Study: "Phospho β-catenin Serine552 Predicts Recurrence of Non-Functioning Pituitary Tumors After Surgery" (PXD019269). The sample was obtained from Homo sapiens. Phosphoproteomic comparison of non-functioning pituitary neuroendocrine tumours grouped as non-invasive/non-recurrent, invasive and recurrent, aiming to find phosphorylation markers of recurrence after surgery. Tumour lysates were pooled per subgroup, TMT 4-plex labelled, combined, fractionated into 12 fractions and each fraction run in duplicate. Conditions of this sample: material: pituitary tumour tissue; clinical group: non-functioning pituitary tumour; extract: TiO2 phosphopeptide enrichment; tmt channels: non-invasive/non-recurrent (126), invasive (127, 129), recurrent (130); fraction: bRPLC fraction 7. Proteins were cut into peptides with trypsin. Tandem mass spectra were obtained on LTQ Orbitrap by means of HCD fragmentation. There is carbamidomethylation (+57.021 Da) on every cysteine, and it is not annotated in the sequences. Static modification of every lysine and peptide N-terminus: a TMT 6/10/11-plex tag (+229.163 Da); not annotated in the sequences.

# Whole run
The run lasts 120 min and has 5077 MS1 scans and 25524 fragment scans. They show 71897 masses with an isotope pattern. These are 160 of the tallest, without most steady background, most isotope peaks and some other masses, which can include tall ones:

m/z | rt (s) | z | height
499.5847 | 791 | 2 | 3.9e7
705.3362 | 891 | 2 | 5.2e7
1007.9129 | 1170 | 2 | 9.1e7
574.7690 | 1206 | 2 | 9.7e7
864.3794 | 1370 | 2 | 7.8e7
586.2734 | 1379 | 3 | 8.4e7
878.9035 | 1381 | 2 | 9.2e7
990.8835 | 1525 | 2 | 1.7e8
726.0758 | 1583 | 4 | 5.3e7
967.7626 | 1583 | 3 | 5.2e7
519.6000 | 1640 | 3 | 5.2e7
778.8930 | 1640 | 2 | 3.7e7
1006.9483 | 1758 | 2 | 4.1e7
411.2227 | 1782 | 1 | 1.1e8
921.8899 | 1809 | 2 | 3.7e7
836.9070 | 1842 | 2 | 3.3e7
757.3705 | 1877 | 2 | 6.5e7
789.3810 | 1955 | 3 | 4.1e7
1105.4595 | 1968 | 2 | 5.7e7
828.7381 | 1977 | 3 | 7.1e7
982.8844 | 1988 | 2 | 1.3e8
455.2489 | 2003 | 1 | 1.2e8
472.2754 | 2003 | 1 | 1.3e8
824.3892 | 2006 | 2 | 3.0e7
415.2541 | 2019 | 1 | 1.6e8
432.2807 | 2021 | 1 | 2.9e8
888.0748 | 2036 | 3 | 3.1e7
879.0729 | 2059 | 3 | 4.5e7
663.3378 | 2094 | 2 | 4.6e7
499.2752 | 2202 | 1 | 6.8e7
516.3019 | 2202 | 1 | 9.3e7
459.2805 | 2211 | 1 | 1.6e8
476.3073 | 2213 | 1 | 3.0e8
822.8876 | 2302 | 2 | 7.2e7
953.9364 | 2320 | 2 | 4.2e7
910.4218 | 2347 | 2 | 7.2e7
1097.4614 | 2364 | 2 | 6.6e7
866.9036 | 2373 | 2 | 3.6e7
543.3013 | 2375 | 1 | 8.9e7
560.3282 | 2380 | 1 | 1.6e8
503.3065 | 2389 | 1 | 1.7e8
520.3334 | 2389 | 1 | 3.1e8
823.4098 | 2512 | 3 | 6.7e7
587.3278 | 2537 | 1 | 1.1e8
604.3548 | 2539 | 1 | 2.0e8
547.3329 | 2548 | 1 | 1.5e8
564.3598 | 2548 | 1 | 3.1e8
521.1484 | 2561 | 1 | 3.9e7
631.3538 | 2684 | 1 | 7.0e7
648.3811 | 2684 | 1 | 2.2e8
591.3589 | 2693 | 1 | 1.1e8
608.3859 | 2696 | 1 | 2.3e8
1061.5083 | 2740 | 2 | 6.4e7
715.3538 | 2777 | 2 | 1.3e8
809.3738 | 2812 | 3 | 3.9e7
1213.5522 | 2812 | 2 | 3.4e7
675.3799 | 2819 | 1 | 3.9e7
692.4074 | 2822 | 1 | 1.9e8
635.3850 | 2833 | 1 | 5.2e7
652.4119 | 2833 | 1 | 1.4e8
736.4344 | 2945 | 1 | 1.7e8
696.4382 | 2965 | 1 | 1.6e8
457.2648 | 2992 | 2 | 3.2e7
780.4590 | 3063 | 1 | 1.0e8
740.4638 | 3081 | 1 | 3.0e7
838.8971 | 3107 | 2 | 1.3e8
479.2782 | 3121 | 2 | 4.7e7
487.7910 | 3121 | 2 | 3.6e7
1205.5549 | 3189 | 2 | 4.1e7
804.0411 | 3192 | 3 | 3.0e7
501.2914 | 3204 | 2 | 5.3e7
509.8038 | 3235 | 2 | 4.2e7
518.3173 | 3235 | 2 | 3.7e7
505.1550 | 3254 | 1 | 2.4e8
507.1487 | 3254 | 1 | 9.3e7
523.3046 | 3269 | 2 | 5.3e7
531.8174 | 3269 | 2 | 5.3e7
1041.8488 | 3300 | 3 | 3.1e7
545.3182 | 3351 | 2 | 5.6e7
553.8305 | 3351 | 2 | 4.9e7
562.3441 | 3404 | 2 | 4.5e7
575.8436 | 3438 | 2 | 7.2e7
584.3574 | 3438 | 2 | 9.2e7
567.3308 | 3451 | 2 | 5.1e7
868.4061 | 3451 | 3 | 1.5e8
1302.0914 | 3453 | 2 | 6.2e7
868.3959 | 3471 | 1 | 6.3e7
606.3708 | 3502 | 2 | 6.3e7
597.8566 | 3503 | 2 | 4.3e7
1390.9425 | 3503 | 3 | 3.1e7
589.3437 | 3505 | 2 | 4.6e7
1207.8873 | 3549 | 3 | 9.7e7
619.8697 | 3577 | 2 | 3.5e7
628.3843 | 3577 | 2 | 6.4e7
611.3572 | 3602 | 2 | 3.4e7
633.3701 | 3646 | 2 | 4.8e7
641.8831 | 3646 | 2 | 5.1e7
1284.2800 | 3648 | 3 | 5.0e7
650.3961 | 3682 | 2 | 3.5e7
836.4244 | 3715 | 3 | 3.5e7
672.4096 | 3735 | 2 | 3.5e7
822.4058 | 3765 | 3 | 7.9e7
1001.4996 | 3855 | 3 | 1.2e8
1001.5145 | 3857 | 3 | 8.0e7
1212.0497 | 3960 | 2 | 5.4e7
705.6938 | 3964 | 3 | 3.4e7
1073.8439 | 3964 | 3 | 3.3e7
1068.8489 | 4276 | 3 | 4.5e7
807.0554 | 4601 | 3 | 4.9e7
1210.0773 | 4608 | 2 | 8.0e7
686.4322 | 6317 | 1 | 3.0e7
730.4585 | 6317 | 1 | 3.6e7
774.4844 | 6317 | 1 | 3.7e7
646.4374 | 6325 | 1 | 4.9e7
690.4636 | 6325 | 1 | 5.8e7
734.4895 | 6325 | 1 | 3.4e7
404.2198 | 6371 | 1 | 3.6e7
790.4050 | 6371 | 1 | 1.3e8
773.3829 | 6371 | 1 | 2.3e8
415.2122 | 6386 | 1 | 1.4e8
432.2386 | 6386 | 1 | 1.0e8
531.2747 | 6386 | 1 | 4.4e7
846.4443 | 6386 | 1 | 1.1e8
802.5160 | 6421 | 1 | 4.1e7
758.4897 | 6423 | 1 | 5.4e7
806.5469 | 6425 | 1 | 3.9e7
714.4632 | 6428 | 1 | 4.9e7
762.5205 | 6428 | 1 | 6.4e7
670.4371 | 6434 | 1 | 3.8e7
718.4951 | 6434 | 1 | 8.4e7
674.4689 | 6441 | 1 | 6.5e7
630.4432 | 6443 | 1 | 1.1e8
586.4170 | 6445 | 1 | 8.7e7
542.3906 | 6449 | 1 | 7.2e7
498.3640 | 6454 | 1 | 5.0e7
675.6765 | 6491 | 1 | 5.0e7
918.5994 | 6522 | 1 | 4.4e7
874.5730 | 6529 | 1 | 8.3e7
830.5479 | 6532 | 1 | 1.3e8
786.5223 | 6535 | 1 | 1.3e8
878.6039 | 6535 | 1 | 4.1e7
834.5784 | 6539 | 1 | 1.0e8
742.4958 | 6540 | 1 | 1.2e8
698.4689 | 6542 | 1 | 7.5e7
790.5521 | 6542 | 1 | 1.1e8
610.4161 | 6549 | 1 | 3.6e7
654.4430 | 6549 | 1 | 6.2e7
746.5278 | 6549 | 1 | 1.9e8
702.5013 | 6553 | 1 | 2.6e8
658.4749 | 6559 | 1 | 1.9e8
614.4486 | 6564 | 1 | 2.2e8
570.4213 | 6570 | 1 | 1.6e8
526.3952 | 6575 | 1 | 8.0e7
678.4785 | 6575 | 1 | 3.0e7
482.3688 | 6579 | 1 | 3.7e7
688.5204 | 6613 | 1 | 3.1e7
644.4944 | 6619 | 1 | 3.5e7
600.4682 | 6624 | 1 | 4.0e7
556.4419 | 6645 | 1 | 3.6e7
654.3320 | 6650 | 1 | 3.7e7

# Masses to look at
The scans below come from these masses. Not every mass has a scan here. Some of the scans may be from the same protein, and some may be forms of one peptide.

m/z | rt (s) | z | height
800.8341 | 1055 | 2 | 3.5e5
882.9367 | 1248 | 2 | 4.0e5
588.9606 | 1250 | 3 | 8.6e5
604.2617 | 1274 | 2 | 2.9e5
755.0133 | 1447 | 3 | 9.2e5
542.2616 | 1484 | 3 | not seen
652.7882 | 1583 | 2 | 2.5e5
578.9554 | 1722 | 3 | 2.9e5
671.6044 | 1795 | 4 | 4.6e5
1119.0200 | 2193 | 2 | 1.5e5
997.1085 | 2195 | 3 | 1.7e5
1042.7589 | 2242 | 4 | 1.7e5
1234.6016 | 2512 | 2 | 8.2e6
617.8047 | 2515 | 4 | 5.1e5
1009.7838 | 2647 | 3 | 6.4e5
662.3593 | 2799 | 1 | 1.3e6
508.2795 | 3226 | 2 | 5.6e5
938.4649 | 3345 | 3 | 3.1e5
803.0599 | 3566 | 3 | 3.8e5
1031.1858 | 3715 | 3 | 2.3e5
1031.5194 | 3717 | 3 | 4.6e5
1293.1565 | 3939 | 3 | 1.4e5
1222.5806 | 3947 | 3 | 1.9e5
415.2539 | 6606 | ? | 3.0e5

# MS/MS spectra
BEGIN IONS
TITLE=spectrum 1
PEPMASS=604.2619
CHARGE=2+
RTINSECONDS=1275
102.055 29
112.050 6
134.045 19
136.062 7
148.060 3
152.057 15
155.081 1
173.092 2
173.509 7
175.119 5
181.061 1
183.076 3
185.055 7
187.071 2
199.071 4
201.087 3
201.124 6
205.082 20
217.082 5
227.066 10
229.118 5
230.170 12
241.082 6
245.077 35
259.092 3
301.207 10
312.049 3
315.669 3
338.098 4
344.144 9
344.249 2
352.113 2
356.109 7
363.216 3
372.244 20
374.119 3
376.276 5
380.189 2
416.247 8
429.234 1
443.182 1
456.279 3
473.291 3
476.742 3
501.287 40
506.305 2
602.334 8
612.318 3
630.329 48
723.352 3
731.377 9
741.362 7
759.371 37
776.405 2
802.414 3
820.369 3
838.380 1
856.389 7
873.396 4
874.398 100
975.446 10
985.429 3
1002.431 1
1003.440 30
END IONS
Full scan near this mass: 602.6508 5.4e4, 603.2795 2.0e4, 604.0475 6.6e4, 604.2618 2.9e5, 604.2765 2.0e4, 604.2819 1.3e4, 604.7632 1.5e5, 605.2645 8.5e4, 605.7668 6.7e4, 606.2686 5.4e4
Call: AAEEEDEAD [confident, 99%]
From: Parathymosin (PTMS, P20962)
Fragment matches: 102.055 Imm-E, 134.045 y1, 173.092 internal AE-CO, 183.076 internal AE-H2O, 187.071 y2-H2O, 201.087 internal AE, 205.082 y2, 217.082 internal ED-CO, 227.066 internal ED-H2O, 230.170 intact tag, 241.082 internal EE-H2O, 245.077 internal ED, 259.092 internal EE, 301.207 b1, 344.249 a2, 356.109 internal EED-H2O, 372.244 b2, 374.119 internal EED, 473.291 a3, 501.287 b3, 602.334 a4, 612.318 b4-H2O, 630.329 b4, 731.377 a5, 741.362 b5-H2O, 759.371 b5, 856.389 b6-H2O, 874.398 b6, 975.446 a7, 985.429 b7-H2O, 1003.440 b7

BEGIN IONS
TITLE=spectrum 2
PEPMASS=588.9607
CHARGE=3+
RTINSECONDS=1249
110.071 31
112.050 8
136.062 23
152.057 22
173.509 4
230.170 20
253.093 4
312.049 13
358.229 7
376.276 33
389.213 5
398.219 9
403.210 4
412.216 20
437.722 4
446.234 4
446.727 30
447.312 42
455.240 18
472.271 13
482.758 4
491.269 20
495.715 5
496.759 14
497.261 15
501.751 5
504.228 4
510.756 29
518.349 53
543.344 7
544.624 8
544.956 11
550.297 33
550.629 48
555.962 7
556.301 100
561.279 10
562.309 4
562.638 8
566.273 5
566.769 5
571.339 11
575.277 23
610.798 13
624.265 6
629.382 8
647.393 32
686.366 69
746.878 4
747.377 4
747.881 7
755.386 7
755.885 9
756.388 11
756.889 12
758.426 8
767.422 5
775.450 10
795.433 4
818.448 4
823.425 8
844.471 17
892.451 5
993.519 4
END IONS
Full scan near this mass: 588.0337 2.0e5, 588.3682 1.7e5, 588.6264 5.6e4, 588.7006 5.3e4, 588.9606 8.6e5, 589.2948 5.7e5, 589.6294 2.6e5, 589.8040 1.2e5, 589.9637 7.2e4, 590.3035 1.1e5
Call: QNVDHS(+79.97)QEAAK [confident, 99%]
From: Sulfhydryl oxidase 1 (QSOX1, O00391)
Fragment matches: 110.071 Imm-H, 230.170 intact tag, 253.093 internal DH, 358.229 b1, 376.276 y1, 403.210 b5-H2O++, 412.216 b5++, 446.727 b6-H3PO4++, 447.312 y2, 455.240 b2-NH3, 472.271 b2, 491.269 y7-H3PO4++, 495.715 b6++, 510.756 b7-H3PO4++, 518.349 y3, 543.344 a3, 556.301 parent-H3PO4+++, 571.339 b3, 575.277 b8-H3PO4++, 610.798 b9-H3PO4++, 624.265 b8++, 629.382 y4-H2O, 647.393 y4, 686.366 b4, 758.426 y5-NH3, 775.450 y5, 795.433 a5, 823.425 b5, 844.471 y6-H3PO4, 892.451 b6-H3PO4

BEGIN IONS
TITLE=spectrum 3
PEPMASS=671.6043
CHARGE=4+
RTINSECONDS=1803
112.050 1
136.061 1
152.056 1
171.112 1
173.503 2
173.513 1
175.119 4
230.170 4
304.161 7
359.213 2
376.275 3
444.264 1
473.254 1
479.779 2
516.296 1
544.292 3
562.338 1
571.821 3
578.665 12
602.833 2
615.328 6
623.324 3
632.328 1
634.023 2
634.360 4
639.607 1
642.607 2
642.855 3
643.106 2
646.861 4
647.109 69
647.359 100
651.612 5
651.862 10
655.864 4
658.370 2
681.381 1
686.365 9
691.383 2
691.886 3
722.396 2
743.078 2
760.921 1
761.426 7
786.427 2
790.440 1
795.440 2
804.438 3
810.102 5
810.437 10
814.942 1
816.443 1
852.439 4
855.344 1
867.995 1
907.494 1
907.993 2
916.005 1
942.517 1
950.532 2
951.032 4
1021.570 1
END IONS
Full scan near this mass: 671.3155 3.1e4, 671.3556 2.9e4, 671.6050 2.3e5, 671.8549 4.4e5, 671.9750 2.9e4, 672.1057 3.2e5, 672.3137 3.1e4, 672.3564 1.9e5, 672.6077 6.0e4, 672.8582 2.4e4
Call: ENAAAPS(+79.97)PVRAPAPSPAKEER [confident, 98%]
From: Paralemmin-1 (PALM, O75781)
Fragment matches: 175.119 y1, 230.170 intact tag, 304.161 y2, 359.213 b1, 473.254 b2, 479.779 y6++, 516.296 a3, 544.292 b3, 571.821 y8++, 578.665 y14+++, 602.833 b10-H3PO4++, 615.328 b4, 646.861 y10-H2O++, 647.109 parent-H3PO4++++, 647.359 parent-H3PO4++++ isotope, 655.864 y10++, 658.370 a5, 686.365 b5, 691.383 y11++, 691.886 y11++ isotope, 722.396 b13-H3PO4++, 760.921 y12-NH3++, 852.439 b7-H3PO4, 950.532 y16-H3PO4++, 951.032 y16-H3PO4++ isotope, 1021.570 y18-H3PO4++

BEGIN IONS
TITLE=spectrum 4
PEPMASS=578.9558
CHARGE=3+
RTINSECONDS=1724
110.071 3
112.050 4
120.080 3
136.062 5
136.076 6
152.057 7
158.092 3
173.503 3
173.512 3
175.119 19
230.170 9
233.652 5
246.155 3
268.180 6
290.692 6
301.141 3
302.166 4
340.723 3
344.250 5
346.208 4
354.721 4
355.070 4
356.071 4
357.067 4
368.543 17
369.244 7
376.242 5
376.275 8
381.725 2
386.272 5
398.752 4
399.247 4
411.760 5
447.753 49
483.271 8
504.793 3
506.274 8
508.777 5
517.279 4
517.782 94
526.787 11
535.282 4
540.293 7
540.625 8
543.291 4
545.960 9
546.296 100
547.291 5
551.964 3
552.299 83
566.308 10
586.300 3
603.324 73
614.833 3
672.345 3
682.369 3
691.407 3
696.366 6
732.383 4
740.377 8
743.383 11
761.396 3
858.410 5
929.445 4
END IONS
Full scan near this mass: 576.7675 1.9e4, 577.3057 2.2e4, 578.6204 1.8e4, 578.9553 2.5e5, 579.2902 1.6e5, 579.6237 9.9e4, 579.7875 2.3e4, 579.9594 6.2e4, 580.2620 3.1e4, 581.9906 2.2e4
Call: RPPQADAS(+79.97)PPYAR [confident, 99%]
From: Zinc finger protein 219 (ZNF219, Q9P2Y4)
Fragment matches: 136.076 Imm-Y, 158.092 y1-NH3, 175.119 y1, 230.170 intact tag, 233.652 b2-NH3++, 246.155 y2, 290.692 b3++, 302.166 y5++, 346.208 b4-NH3++, 354.721 b4++, 381.725 b5-NH3++, 386.272 b1, 447.753 b6++, 483.271 b7++, 506.274 y4, 517.782 b8-H3PO4++, 546.296 parent-H3PO4+++, 566.308 b9-H3PO4++, 586.300 y5-NH3, 603.324 y5, 614.833 b10-H3PO4++, 672.345 y6-H3PO4, 691.407 b4-NH3, 696.366 b11-H3PO4++, 743.383 y7-H3PO4, 858.410 y8-H3PO4, 929.445 y9-H3PO4

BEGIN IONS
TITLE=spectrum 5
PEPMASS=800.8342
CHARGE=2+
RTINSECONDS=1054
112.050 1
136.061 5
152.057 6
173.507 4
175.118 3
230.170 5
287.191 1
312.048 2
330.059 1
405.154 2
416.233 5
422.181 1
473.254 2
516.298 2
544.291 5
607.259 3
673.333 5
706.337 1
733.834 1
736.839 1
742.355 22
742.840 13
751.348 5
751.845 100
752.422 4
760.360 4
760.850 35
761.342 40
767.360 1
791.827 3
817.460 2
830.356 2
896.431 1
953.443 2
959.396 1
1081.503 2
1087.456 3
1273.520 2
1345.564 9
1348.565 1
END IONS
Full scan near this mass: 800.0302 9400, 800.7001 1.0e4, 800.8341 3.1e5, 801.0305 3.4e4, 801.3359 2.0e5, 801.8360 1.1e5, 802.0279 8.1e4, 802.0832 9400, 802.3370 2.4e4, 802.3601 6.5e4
Call: GEGAES(+79.97)PGGQSCR [confident, 99%]
From: FERM, ARHGEF and pleckstrin domain-containing protein 1 (FARP1, Q9Y4F1)
Fragment matches: 175.118 y1, 230.170 intact tag, 287.191 b1, 405.154 y3-NH3, 416.233 b2, 422.181 y3, 473.254 b3, 516.298 a4, 544.291 b4, 607.259 y5, 673.333 b5, 742.355 b6-H3PO4, 751.845 parent-H3PO4++, 791.827 parent-H2O++, 830.356 y8-H3PO4, 896.431 b8-H3PO4, 953.443 b9-H3PO4, 959.396 y9-H3PO4, 1081.503 b10-H3PO4, 1087.456 y11-H3PO4

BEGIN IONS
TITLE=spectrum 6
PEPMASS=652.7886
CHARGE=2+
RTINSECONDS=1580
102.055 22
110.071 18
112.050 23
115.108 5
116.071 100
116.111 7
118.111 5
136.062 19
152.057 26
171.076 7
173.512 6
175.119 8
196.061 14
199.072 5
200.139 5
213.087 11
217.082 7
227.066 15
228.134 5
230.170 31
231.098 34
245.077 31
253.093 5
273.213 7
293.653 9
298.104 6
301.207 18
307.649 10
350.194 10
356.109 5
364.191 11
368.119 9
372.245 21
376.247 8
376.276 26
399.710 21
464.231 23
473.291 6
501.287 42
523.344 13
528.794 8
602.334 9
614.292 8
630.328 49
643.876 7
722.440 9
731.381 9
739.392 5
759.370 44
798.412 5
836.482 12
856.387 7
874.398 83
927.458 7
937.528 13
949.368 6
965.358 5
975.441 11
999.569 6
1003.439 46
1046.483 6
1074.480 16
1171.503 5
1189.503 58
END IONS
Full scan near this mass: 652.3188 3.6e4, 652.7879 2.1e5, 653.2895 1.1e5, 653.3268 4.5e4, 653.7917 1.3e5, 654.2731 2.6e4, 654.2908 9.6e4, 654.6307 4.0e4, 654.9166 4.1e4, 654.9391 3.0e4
Compared with scan 1, the neutral mass is about 97.05 Da heavier. Recurring here: that scan's b1, b2, b3, b4, b5, b6 and b7. Moved by the same mass: that scan's y1 to 231.098 (y2 here).
Call: AAEEEDEADP [confident, 99%]
From: Parathymosin (PTMS, P20962)
Fragment matches: 102.055 Imm-E, 116.071 y1, 213.087 y2-H2O, 217.082 internal ED-CO, 227.066 internal ED-H2O, 230.170 intact tag, 231.098 y2, 245.077 internal ED, 273.213 a1, 301.207 b1, 372.245 b2, 473.291 a3, 501.287 b3, 602.334 a4, 630.328 b4, 731.381 a5, 759.370 b5, 856.387 b6-H2O, 874.398 b6, 975.441 a7, 1003.439 b7, 1046.483 a8, 1074.480 b8, 1171.503 b9-H2O, 1189.503 b9

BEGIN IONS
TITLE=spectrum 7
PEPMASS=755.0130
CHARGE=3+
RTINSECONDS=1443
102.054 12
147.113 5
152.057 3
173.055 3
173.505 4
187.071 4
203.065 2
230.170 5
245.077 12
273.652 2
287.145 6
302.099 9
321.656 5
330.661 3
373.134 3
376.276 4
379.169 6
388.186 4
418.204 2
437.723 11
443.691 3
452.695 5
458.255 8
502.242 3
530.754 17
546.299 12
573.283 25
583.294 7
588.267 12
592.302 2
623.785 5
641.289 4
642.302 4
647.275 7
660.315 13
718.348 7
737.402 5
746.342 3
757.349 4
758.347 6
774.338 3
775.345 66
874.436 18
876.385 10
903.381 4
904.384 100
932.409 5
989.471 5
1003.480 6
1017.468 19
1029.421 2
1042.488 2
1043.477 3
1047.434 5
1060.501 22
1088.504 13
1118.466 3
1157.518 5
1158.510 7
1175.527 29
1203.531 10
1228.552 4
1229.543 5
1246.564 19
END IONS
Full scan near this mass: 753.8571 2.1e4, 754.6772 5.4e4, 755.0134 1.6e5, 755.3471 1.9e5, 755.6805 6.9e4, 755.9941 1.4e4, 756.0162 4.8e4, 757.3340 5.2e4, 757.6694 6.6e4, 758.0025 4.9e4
Call: no confident match

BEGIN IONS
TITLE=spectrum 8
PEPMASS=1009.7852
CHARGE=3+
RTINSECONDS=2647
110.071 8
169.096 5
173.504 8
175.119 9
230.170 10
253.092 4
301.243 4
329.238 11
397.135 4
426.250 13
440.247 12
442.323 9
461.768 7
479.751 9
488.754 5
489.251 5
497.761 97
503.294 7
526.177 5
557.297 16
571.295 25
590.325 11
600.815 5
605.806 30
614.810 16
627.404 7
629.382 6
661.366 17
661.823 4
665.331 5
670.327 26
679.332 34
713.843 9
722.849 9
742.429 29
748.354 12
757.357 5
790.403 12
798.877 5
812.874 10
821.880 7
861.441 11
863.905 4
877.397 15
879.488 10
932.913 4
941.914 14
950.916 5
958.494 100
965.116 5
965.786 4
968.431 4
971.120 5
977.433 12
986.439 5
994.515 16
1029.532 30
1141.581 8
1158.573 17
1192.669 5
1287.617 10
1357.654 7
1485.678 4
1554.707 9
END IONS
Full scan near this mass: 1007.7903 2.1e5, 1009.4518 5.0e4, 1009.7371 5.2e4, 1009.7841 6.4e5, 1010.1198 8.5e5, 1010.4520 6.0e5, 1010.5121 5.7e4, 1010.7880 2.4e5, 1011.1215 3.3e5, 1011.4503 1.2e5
Call: VIGQDHDFSESS(+79.97)EEEAPAEASSGALR [tentative, 55%]; else VIGQDHDFSES(+79.97)SEEEAPAEASSGALR [doubtful, 35%]
The site of the modification is ambiguous.
From: Nuclear autoantigen Sp-100 (SP100, P23497)
Fragment matches, assuming the first: 110.071 Imm-H, 169.096 internal AP, 175.119 y1, 230.170 intact tag, 253.092 internal DH, 301.243 a1, 329.238 b1, 440.247 b6++, 442.323 b2, 479.751 y10++, 488.754 b7-H2O++, 489.251 b7-NH3++, 497.761 b7++, 503.294 y5, 571.295 b8++, 590.325 y6, 605.806 b9-H2O++, 614.810 b9++, 627.404 b4, 661.366 y7, 670.327 b10-H2O++, 679.332 b10++, 713.843 b11-H2O++, 722.849 b11++, 742.429 b5, 757.357 b12-H3PO4++, 790.403 y8, 821.880 b13-H3PO4++, 861.441 y9, 879.488 b6, 950.916 b15-H3PO4++, 958.494 y10, 968.431 y19-H3PO4++, 986.439 b16-H3PO4++, 994.515 b7, 1029.532 y11, 1141.581 b8, 1158.573 y12, 1287.617 y13, 1357.654 b10, 1485.678 y15-H3PO4

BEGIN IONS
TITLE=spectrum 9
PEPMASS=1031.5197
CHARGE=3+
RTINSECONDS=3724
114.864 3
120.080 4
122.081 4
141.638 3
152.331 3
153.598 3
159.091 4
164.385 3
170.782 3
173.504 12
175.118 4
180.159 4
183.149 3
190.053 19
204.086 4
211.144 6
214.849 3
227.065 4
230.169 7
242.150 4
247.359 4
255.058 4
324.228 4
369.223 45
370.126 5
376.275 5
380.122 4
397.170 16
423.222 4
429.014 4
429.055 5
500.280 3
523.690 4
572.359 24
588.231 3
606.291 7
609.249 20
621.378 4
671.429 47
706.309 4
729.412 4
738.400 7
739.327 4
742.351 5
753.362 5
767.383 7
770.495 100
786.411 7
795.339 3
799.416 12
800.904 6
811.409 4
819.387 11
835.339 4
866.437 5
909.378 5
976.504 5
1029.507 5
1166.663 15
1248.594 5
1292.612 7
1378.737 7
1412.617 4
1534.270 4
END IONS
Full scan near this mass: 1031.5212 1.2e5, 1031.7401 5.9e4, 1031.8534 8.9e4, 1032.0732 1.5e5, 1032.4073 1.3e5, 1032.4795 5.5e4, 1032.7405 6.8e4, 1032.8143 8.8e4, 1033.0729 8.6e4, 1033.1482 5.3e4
Call: TLQVVPPSDPDPLLASWHGGTGTS(+79.97)PPR isolated at M+1 [leaning, 80%]; else TLQVVPPSDPDPLLASWHGGT(+79.97)GTSPPR isolated at M+1 [doubtful, 5%]
The site of the modification is ambiguous.
From: Apical junction component 1 homolog (AJM1, C9J069)
Fragment matches, assuming the first: 159.091 Imm-W, 175.118 y1, 183.149 internal PL-CO, 211.144 internal PL, 230.169 intact tag, 242.150 internal LQ, 324.228 internal PLL, 369.223 y3, 397.170 internal PPSD, 423.222 internal PDPL, 572.359 b3, 609.249 internal PPSDPD, 671.429 b4, 770.495 b5, 795.339 y7, 811.409 y9-H3PO4, 835.339 y8-NH3, 909.378 y9, 1166.663 b9, 1292.612 y13-H3PO4, 1378.737 b11

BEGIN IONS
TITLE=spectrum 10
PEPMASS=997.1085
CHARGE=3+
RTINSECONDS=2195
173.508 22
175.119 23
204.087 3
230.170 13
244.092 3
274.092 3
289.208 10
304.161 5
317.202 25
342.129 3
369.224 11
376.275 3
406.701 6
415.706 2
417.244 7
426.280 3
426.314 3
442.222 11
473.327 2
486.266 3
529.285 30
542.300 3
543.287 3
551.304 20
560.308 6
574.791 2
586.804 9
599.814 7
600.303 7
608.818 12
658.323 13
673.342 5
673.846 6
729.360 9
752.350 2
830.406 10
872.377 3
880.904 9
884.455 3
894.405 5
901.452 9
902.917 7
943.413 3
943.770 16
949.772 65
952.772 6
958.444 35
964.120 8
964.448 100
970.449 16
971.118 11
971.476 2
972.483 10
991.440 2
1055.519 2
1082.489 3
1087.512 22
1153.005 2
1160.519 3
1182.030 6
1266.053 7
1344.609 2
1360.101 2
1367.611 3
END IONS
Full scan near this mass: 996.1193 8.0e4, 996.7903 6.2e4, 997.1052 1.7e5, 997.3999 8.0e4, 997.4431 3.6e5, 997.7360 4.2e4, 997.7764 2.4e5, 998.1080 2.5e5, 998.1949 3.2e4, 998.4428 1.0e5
Call: SPDEATAADQESEDDLSASRTS(+79.97)LER [leaning, 65%]; else SPDEATAADQESEDDLS(+79.97)ASRTSLER [doubtful, 15%]; else SPDEATAADQESEDDLSAS(+79.97)RTSLER [doubtful, 10%]; else SPDEATAADQESEDDLSASRT(+79.97)SLER [doubtful, 5%]
The site of the modification is ambiguous.
From: FERM, ARHGEF and pleckstrin domain-containing protein 1 (FARP1, Q9Y4F1)
Fragment matches, assuming the first: 175.119 y1, 230.170 intact tag, 244.092 internal DQ, 289.208 a1, 304.161 y2, 317.202 b1, 342.129 internal PDE, 417.244 y3, 486.266 y4-H3PO4, 529.285 b3, 551.304 y10-H3PO4++, 608.818 y11-H3PO4++, 658.323 b4, 729.360 b5, 830.406 b6, 901.452 b7, 902.917 y16-H3PO4++, 964.448 parent-H3PO4+++, 972.483 b8, 991.440 parent-NH3+++, 1087.512 b9, 1153.005 b20++, 1182.030 y22-H3PO4++, 1344.609 b11

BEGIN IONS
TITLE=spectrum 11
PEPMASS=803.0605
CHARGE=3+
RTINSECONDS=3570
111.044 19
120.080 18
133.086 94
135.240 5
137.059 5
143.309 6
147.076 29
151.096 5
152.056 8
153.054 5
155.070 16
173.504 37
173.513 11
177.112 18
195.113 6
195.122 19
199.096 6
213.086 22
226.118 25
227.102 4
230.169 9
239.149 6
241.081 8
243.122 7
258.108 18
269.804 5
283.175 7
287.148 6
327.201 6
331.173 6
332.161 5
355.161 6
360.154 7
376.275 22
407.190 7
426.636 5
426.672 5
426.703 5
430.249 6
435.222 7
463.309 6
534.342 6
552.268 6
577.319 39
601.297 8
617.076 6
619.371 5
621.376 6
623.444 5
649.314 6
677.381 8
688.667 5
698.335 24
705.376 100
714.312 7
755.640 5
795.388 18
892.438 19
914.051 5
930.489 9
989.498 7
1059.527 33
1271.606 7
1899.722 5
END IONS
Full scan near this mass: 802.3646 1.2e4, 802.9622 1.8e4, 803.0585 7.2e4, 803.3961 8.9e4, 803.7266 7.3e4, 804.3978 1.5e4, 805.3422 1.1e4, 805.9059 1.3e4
Call: EAFQPQEPDFPPPPPDLEQ [confident, 99%]
From: Vinculin (VCL, P18206)
Fragment matches: 120.080 Imm-F, 147.076 y1, 230.169 intact tag, 258.108 y2-H2O, 355.161 internal PQE, 360.154 internal PDF, 407.190 internal PPPD, 430.249 b2, 552.268 internal PPDLE, 577.319 b3, 601.297 internal PPPPPD, 649.314 internal PPPDLE, 677.381 a4, 698.335 y6, 705.376 b4, 714.312 internal PQEPDF, 795.388 y7, 892.438 y8, 930.489 b6, 989.498 y9, 1059.527 b7, 1271.606 b9

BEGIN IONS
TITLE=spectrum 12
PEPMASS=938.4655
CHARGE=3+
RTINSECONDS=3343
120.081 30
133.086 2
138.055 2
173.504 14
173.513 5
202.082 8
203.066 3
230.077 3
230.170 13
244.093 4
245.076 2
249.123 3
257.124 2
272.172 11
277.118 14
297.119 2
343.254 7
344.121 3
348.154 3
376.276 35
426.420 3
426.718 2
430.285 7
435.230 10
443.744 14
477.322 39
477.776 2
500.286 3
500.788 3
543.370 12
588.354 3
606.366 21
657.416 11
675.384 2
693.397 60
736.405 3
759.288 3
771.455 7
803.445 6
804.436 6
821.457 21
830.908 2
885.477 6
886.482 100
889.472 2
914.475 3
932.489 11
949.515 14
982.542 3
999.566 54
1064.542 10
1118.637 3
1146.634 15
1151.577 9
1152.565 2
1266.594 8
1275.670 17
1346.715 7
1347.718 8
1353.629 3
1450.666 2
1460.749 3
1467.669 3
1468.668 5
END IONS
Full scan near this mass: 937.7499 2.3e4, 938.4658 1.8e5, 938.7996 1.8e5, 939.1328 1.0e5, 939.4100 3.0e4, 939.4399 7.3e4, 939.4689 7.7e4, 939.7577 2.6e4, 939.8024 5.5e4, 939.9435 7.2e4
Call: LSLNNDIFEANSDSDQQSETK [confident, 99%]
From: M-phase phosphoprotein 8 (MPHOSPH8, Q99549)
Fragment matches: 120.081 Imm-F, 202.082 internal NS, 203.066 internal SD, 230.077 internal ND, 230.170 intact tag, 244.093 internal DQ, 249.123 internal FE-CO, 257.124 internal QQ, 277.118 internal FE, 343.254 b1, 344.121 internal NND, 348.154 internal FEA, 376.276 y1, 430.285 b2, 477.322 y2, 543.370 b3, 588.354 y3-H2O, 606.366 y3, 657.416 b4, 675.384 y4-H2O, 693.397 y4, 771.455 b5, 803.445 y5-H2O, 804.436 y5-NH3, 821.457 y5, 886.482 b6, 932.489 y6-NH3, 949.515 y6, 982.542 b7-NH3, 999.566 b7, 1064.542 y7, 1118.637 a8, 1146.634 b8, 1151.577 y8, 1266.594 y9, 1275.670 b9, 1346.715 b10, 1347.718 b10 isotope, 1353.629 y10, 1460.749 b11, 1467.669 y11, 1468.668 y11 isotope

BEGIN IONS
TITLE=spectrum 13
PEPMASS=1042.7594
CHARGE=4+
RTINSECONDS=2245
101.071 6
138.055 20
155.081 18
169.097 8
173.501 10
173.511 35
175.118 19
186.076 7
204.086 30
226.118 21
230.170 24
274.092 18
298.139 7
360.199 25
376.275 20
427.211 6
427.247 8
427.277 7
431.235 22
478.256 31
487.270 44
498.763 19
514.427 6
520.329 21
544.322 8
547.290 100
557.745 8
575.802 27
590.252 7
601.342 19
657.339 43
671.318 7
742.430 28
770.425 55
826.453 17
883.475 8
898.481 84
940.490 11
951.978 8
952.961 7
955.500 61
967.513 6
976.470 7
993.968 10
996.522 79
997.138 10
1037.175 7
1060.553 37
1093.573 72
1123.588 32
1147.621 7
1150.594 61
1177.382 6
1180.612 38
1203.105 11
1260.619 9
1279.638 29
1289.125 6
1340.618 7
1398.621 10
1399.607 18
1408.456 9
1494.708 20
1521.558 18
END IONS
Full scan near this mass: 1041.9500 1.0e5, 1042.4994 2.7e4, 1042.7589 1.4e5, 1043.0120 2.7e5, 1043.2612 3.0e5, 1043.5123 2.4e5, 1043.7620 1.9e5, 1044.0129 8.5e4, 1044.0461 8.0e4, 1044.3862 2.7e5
Call: AGEP(+15.99)GLQGPAGPP(+15.99)GEKGEP(+15.99)GDDGPSGAEGPP(+15.99)GPQGLAGQR [leaning, 70%]
From: Collagen alpha-1(II) chain (COL2A1, P02458), if the peptide is right
Fragment matches: 101.071 Imm-Q, 155.081 internal GP, 169.097 internal PA, 175.118 y1, 226.118 internal PQ, 230.170 intact tag, 360.199 y3, 431.235 y4, 487.270 b3, 498.763 y10++, 544.322 y5, 547.290 y11++, 575.802 y12++, 601.342 y6, 657.339 b5, 742.430 a6, 770.425 b6, 826.453 y8, 883.475 y9, 898.481 b7, 955.500 b8, 967.513 b16++, 996.522 y10, 1060.553 b18++, 1093.573 y11, 1123.588 b10, 1150.594 y12, 1180.612 b11, 1203.105 b21++, 1260.619 b22++, 1279.638 y13, 1289.125 b23++

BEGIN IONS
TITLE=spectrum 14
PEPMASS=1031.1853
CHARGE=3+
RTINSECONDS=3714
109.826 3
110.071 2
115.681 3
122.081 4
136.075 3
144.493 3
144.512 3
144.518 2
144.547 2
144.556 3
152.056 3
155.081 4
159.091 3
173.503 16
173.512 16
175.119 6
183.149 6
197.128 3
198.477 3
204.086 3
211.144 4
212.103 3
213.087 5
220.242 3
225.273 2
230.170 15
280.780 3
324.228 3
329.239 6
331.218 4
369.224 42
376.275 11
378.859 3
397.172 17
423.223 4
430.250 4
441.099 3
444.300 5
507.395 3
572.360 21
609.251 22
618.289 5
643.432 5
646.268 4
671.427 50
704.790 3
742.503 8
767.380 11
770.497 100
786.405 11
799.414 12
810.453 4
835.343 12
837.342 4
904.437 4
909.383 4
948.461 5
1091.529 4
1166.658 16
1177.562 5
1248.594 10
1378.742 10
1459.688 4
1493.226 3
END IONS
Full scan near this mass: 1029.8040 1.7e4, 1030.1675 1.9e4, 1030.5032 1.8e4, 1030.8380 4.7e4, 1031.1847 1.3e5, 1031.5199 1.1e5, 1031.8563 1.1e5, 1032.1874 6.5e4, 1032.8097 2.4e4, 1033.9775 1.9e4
Call: TLQVVPPSDPDPLLASWHGGTGTS(+79.97)PPR [leaning, 80%]; else TLQVVPPSDPDPLLASWHGGT(+79.97)GTSPPR [doubtful, 5%]
The site of the modification is ambiguous.
From: Apical junction component 1 homolog (AJM1, C9J069)
Fragment matches, assuming the first: 110.071 Imm-H, 159.091 Imm-W, 175.119 y1, 183.149 internal PL-CO, 197.128 internal VP, 211.144 internal PL, 213.087 internal DP, 230.170 intact tag, 324.228 internal PLL, 331.218 b1, 369.224 y3, 397.172 internal PPSD, 423.223 internal PDPL, 444.300 b2, 572.360 b3, 609.251 internal PPSDPD, 643.432 a4, 671.427 b4, 742.503 a5, 770.497 b5, 909.383 y9, 948.461 y10-H3PO4, 1166.658 b9, 1378.742 b11

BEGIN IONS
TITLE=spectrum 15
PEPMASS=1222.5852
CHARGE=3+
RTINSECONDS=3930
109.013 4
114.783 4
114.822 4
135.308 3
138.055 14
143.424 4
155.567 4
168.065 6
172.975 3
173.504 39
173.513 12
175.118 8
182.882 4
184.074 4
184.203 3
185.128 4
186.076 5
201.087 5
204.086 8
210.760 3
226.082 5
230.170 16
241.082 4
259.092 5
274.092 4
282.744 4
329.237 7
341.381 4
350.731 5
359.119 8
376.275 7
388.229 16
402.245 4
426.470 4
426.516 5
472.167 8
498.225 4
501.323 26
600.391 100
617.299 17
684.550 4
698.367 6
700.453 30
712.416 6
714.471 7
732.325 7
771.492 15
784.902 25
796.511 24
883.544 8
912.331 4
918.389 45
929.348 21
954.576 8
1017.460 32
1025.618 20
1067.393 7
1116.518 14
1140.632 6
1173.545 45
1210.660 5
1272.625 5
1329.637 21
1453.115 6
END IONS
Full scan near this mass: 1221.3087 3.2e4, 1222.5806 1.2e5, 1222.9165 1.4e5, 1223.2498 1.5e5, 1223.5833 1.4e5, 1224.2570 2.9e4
Call: VTAVPVSAADS(+79.97)TEELAEVEEGVGVVGEDNDAAAR [leaning, 70%]; else VTAVPVSAADST(+79.97)EELAEVEEGVGVVGEDNDAAAR [doubtful, 25%]
The site of the modification is ambiguous.
From: M-phase phosphoprotein 8 (MPHOSPH8, Q99549)
Fragment matches, assuming the first: 175.118 y1, 185.128 internal LA, 201.087 internal AE, 230.170 intact tag, 241.082 internal EE-H2O, 259.092 internal EE, 329.237 b1, 359.119 internal EDN, 388.229 y4, 501.323 b3, 600.391 b4, 617.299 y6, 732.325 y7, 796.511 b6, 883.544 b7, 918.389 y9, 954.576 b8, 1017.460 y10, 1025.618 b9, 1116.518 y11, 1173.545 y12, 1272.625 y13, 1329.637 y14

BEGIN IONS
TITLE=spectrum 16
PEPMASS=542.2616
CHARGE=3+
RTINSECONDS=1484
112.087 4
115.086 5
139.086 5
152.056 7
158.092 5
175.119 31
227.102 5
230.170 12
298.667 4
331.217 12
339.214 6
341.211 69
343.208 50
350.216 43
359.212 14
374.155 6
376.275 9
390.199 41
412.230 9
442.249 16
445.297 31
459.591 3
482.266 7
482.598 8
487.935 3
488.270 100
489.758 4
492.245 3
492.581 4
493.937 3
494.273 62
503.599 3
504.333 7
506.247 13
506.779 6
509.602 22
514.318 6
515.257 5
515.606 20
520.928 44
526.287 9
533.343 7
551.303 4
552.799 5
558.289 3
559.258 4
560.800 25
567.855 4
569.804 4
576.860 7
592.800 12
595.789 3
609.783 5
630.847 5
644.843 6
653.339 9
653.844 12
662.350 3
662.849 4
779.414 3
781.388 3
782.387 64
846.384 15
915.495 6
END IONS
Call: EM(+15.99)PQDLRS(+79.97)PAR [confident, 99%]
From: Small glutamine-rich tetratricopeptide repeat-containing protein alpha (SGTA, O43765)
Fragment matches: 112.087 Imm-R-NH3, 158.092 y1-NH3, 175.119 y1, 230.170 intact tag, 331.217 a1, 341.211 y6-H3PO4++, 343.208 y3, 359.212 b1, 390.199 y6++, 412.230 y4-H3PO4, 442.249 b2-CH4SO, 506.247 b2, 509.602 parent-H3PO4+++, 520.928 parent-CH4SO+++, 558.289 b7++, 592.800 b8-H3PO4++, 782.387 b5-CH4SO, 846.384 b5

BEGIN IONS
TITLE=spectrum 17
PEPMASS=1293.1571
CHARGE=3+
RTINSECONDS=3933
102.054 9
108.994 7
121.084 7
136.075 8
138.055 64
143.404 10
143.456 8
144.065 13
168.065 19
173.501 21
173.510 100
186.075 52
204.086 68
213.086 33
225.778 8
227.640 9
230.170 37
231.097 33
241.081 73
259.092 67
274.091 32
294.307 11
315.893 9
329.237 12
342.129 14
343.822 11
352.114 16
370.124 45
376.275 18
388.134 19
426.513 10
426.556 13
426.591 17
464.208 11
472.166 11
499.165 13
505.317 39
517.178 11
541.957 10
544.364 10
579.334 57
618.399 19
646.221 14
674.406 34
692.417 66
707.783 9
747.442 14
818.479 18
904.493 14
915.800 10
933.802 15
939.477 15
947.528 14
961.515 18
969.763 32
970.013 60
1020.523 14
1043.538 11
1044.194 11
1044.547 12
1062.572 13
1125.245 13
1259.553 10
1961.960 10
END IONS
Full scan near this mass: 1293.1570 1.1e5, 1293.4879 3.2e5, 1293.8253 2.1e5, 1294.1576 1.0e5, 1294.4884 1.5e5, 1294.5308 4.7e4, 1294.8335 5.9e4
Call: VYSLPDGTFS(+79.97)SDEDEEEEEEEEEEEEEEET [doubtful, 30%]; else VYSLPDGTFSS(+79.97)DEDEEEEEEEEEEEEEEET [doubtful, 20%]; else VYSLPDGTFSSDEDEEEEEEEEEEEEEEET(+79.97) [doubtful, 10%]
The site of the modification is ambiguous.
From: Eukaryotic translation initiation factor 3 subunit D (EIF3D, O15371), if the peptide is right
Fragment matches, assuming the first: 102.054 y1-H2O, 136.075 Imm-Y, 230.170 intact tag, 231.097 y2-H2O, 329.237 b1, 579.334 b3, 674.406 b4-H2O, 692.417 b4, 904.493 b6, 961.515 b7, 1044.547 b8-H2O, 1062.572 b8

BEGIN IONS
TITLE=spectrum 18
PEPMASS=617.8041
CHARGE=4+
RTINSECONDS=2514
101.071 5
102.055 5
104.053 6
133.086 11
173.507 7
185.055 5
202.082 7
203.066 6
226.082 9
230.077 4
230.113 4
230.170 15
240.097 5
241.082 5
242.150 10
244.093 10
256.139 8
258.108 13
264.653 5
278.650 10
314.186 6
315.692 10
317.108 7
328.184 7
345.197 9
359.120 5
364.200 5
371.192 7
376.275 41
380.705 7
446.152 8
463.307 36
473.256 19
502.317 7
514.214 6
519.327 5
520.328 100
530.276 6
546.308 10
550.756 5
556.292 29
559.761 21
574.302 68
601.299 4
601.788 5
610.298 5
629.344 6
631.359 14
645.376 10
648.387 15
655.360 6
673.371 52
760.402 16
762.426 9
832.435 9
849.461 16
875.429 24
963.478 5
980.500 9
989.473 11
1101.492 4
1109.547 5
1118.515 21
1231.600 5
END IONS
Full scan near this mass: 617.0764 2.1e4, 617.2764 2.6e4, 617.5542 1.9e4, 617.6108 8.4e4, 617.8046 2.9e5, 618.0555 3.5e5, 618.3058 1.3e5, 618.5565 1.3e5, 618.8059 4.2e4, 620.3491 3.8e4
Call: DQTVSDNELQEMSNQGSK [confident, 99%]
From: Clusterin (CLU, P10909)
Fragment matches: 101.071 Imm-Q, 102.055 Imm-E, 104.053 Imm-M, 185.055 internal SD-H2O, 202.082 internal SN, 203.066 internal SD, 226.082 internal NE-H2O, 230.077 internal DN, 230.113 internal QT, 230.170 intact tag, 240.097 internal QE-H2O, 242.150 internal LQ, 244.093 internal NE, 258.108 internal QE, 315.692 y4-H2O++, 317.108 internal SDN, 345.197 b1, 359.120 internal DNE, 371.192 internal ELQ, 376.275 y1, 446.152 internal SDNE, 463.307 y2, 473.256 b2, 502.317 y3-H2O, 520.328 y3, 546.308 a3, 556.292 b3-H2O, 574.302 b3, 610.298 y9-H2O++, 631.359 y4-NH3, 645.376 a4, 648.387 y4, 655.360 b4-H2O, 673.371 b4, 760.402 b5, 762.426 y5, 832.435 y6-NH3, 849.461 y6, 875.429 b6, 963.478 y7-NH3, 980.500 y7, 989.473 b7, 1101.492 b8-NH3, 1109.547 y8, 1118.515 b8, 1231.600 b9

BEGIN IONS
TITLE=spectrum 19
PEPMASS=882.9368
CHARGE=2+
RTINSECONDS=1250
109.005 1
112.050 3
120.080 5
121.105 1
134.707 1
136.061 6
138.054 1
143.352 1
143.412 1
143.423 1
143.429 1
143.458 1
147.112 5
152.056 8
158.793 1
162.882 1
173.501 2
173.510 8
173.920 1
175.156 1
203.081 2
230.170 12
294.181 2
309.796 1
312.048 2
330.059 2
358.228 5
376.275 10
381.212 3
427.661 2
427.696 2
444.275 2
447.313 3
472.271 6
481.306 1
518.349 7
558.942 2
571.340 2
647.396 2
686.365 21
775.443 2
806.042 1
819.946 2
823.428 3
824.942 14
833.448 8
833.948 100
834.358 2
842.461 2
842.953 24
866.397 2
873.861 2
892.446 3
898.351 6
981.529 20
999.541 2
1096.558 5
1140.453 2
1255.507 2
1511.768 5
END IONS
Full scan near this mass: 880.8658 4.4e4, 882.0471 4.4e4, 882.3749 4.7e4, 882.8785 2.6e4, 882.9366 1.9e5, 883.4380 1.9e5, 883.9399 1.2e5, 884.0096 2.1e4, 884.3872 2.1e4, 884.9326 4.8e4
Same neutral mass as scan 2, at another charge and at about the same time. Shared peaks include scan 2's b3, b4, b5, y1, y2, y3, y4 and y5.
Call: QNVDHS(+79.97)QEAAK [confident, 99%]
From: Sulfhydryl oxidase 1 (QSOX1, O00391)
Fragment matches: 230.170 intact tag, 358.228 b1, 376.275 y1, 444.275 a2, 447.313 y2, 472.271 b2, 518.349 y3, 571.340 b3, 647.396 y4, 686.365 b4, 775.443 y5, 823.428 b5, 833.948 parent-H3PO4++, 892.446 b6-H3PO4, 981.529 y7-H3PO4, 1096.558 y8-H3PO4

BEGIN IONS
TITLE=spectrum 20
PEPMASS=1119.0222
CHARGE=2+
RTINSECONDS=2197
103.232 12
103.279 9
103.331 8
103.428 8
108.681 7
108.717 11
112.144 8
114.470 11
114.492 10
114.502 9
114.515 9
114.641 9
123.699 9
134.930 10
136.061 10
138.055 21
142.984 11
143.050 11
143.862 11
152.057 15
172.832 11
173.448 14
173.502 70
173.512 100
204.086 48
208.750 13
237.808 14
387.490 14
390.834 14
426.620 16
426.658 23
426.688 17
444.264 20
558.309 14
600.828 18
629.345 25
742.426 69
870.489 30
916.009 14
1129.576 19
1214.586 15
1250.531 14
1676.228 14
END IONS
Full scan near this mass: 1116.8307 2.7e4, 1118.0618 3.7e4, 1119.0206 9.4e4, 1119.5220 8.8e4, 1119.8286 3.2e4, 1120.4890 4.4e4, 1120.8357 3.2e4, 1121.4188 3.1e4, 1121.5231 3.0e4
Call: VDNALQSGNSQESVTEQDS [leaning, 80%]
From: Immunoglobulin kappa constant (IGKC, P01834) (or a close relative), if the peptide is right
Fragment matches: 444.264 b2, 558.309 b3, 629.345 b4, 742.426 b5, 870.489 b6

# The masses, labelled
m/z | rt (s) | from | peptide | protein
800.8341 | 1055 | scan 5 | GEGAES(+79.97)PGGQSCR | FARP1
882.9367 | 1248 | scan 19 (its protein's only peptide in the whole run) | QNVDHS(+79.97)QEAAK | QSOX1 (rests on one peptide)
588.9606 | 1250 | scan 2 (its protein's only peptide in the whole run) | QNVDHS(+79.97)QEAAK | QSOX1 (rests on one peptide)
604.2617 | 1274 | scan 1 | AAEEEDEAD | PTMS
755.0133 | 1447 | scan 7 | not assigned | -
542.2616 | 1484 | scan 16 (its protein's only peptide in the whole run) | EM(+15.99)PQDLRS(+79.97)PAR | SGTA (rests on one peptide)
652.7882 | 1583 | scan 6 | AAEEEDEADP | PTMS
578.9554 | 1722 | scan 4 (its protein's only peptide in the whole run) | RPPQADAS(+79.97)PPYAR | ZNF219 (rests on one peptide)
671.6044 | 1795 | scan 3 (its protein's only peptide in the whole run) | ENAAAPS(+79.97)PVRAPAPSPAKEER | PALM (rests on one peptide)
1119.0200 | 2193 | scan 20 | VDNALQSGNSQESVTEQDS (uncertain) | IGKC (or a close relative), if the peptide is right
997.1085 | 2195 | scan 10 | SPDEATAADQESEDDLSASRTS(+79.97)LER (site uncertain) | FARP1
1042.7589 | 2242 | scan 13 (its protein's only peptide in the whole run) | AGEP(+15.99)GLQGPAGPP(+15.99)GEKGEP(+15.99)GDDGPSGAEGPP(+15.99)GPQGLAGQR (uncertain) | COL2A1, if the peptide is right (rests on one peptide)
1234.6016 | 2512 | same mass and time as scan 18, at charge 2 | DQTVSDNELQEMSNQGSK | CLU
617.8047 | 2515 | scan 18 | DQTVSDNELQEMSNQGSK | CLU
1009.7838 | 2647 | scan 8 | VIGQDHDFSESS(+79.97)EEEAPAEASSGALR (site uncertain) | SP100
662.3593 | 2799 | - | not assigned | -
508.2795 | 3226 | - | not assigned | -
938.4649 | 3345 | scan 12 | LSLNNDIFEANSDSDQQSETK | MPHOSPH8
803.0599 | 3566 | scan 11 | EAFQPQEPDFPPPPPDLEQ | VCL
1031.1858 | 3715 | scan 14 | TLQVVPPSDPDPLLASWHGGTGTS(+79.97)PPR (site uncertain) | AJM1
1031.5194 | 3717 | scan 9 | TLQVVPPSDPDPLLASWHGGTGTS(+79.97)PPR isolated at M+1 (site uncertain) | AJM1
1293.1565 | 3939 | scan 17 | VYSLPDGTFS(+79.97)SDEDEEEEEEEEEEEEEEET (only a guess) | EIF3D, if the peptide is right
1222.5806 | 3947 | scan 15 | VTAVPVSAADS(+79.97)TEELAEVEEGVGVVGEDNDAAAR (site uncertain) | MPHOSPH8
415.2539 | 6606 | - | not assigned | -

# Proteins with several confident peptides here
- Scans 1 and 6: 2 peptides of Parathymosin (PTMS, P20962). These scans cover residues 82-91 of its 102 residues.
- Scans 5 and 10: 2 peptides of FERM, ARHGEF and pleckstrin domain-containing protein 1 (FARP1, Q9Y4F1). These scans cover residues 398-410 and 878-902 of its 1045 residues.
- Scans 12 and 15: 2 peptides of M-phase phosphoprotein 8 (MPHOSPH8, Q99549). These scans cover residues 10-43 and 125-145 of its 860 residues.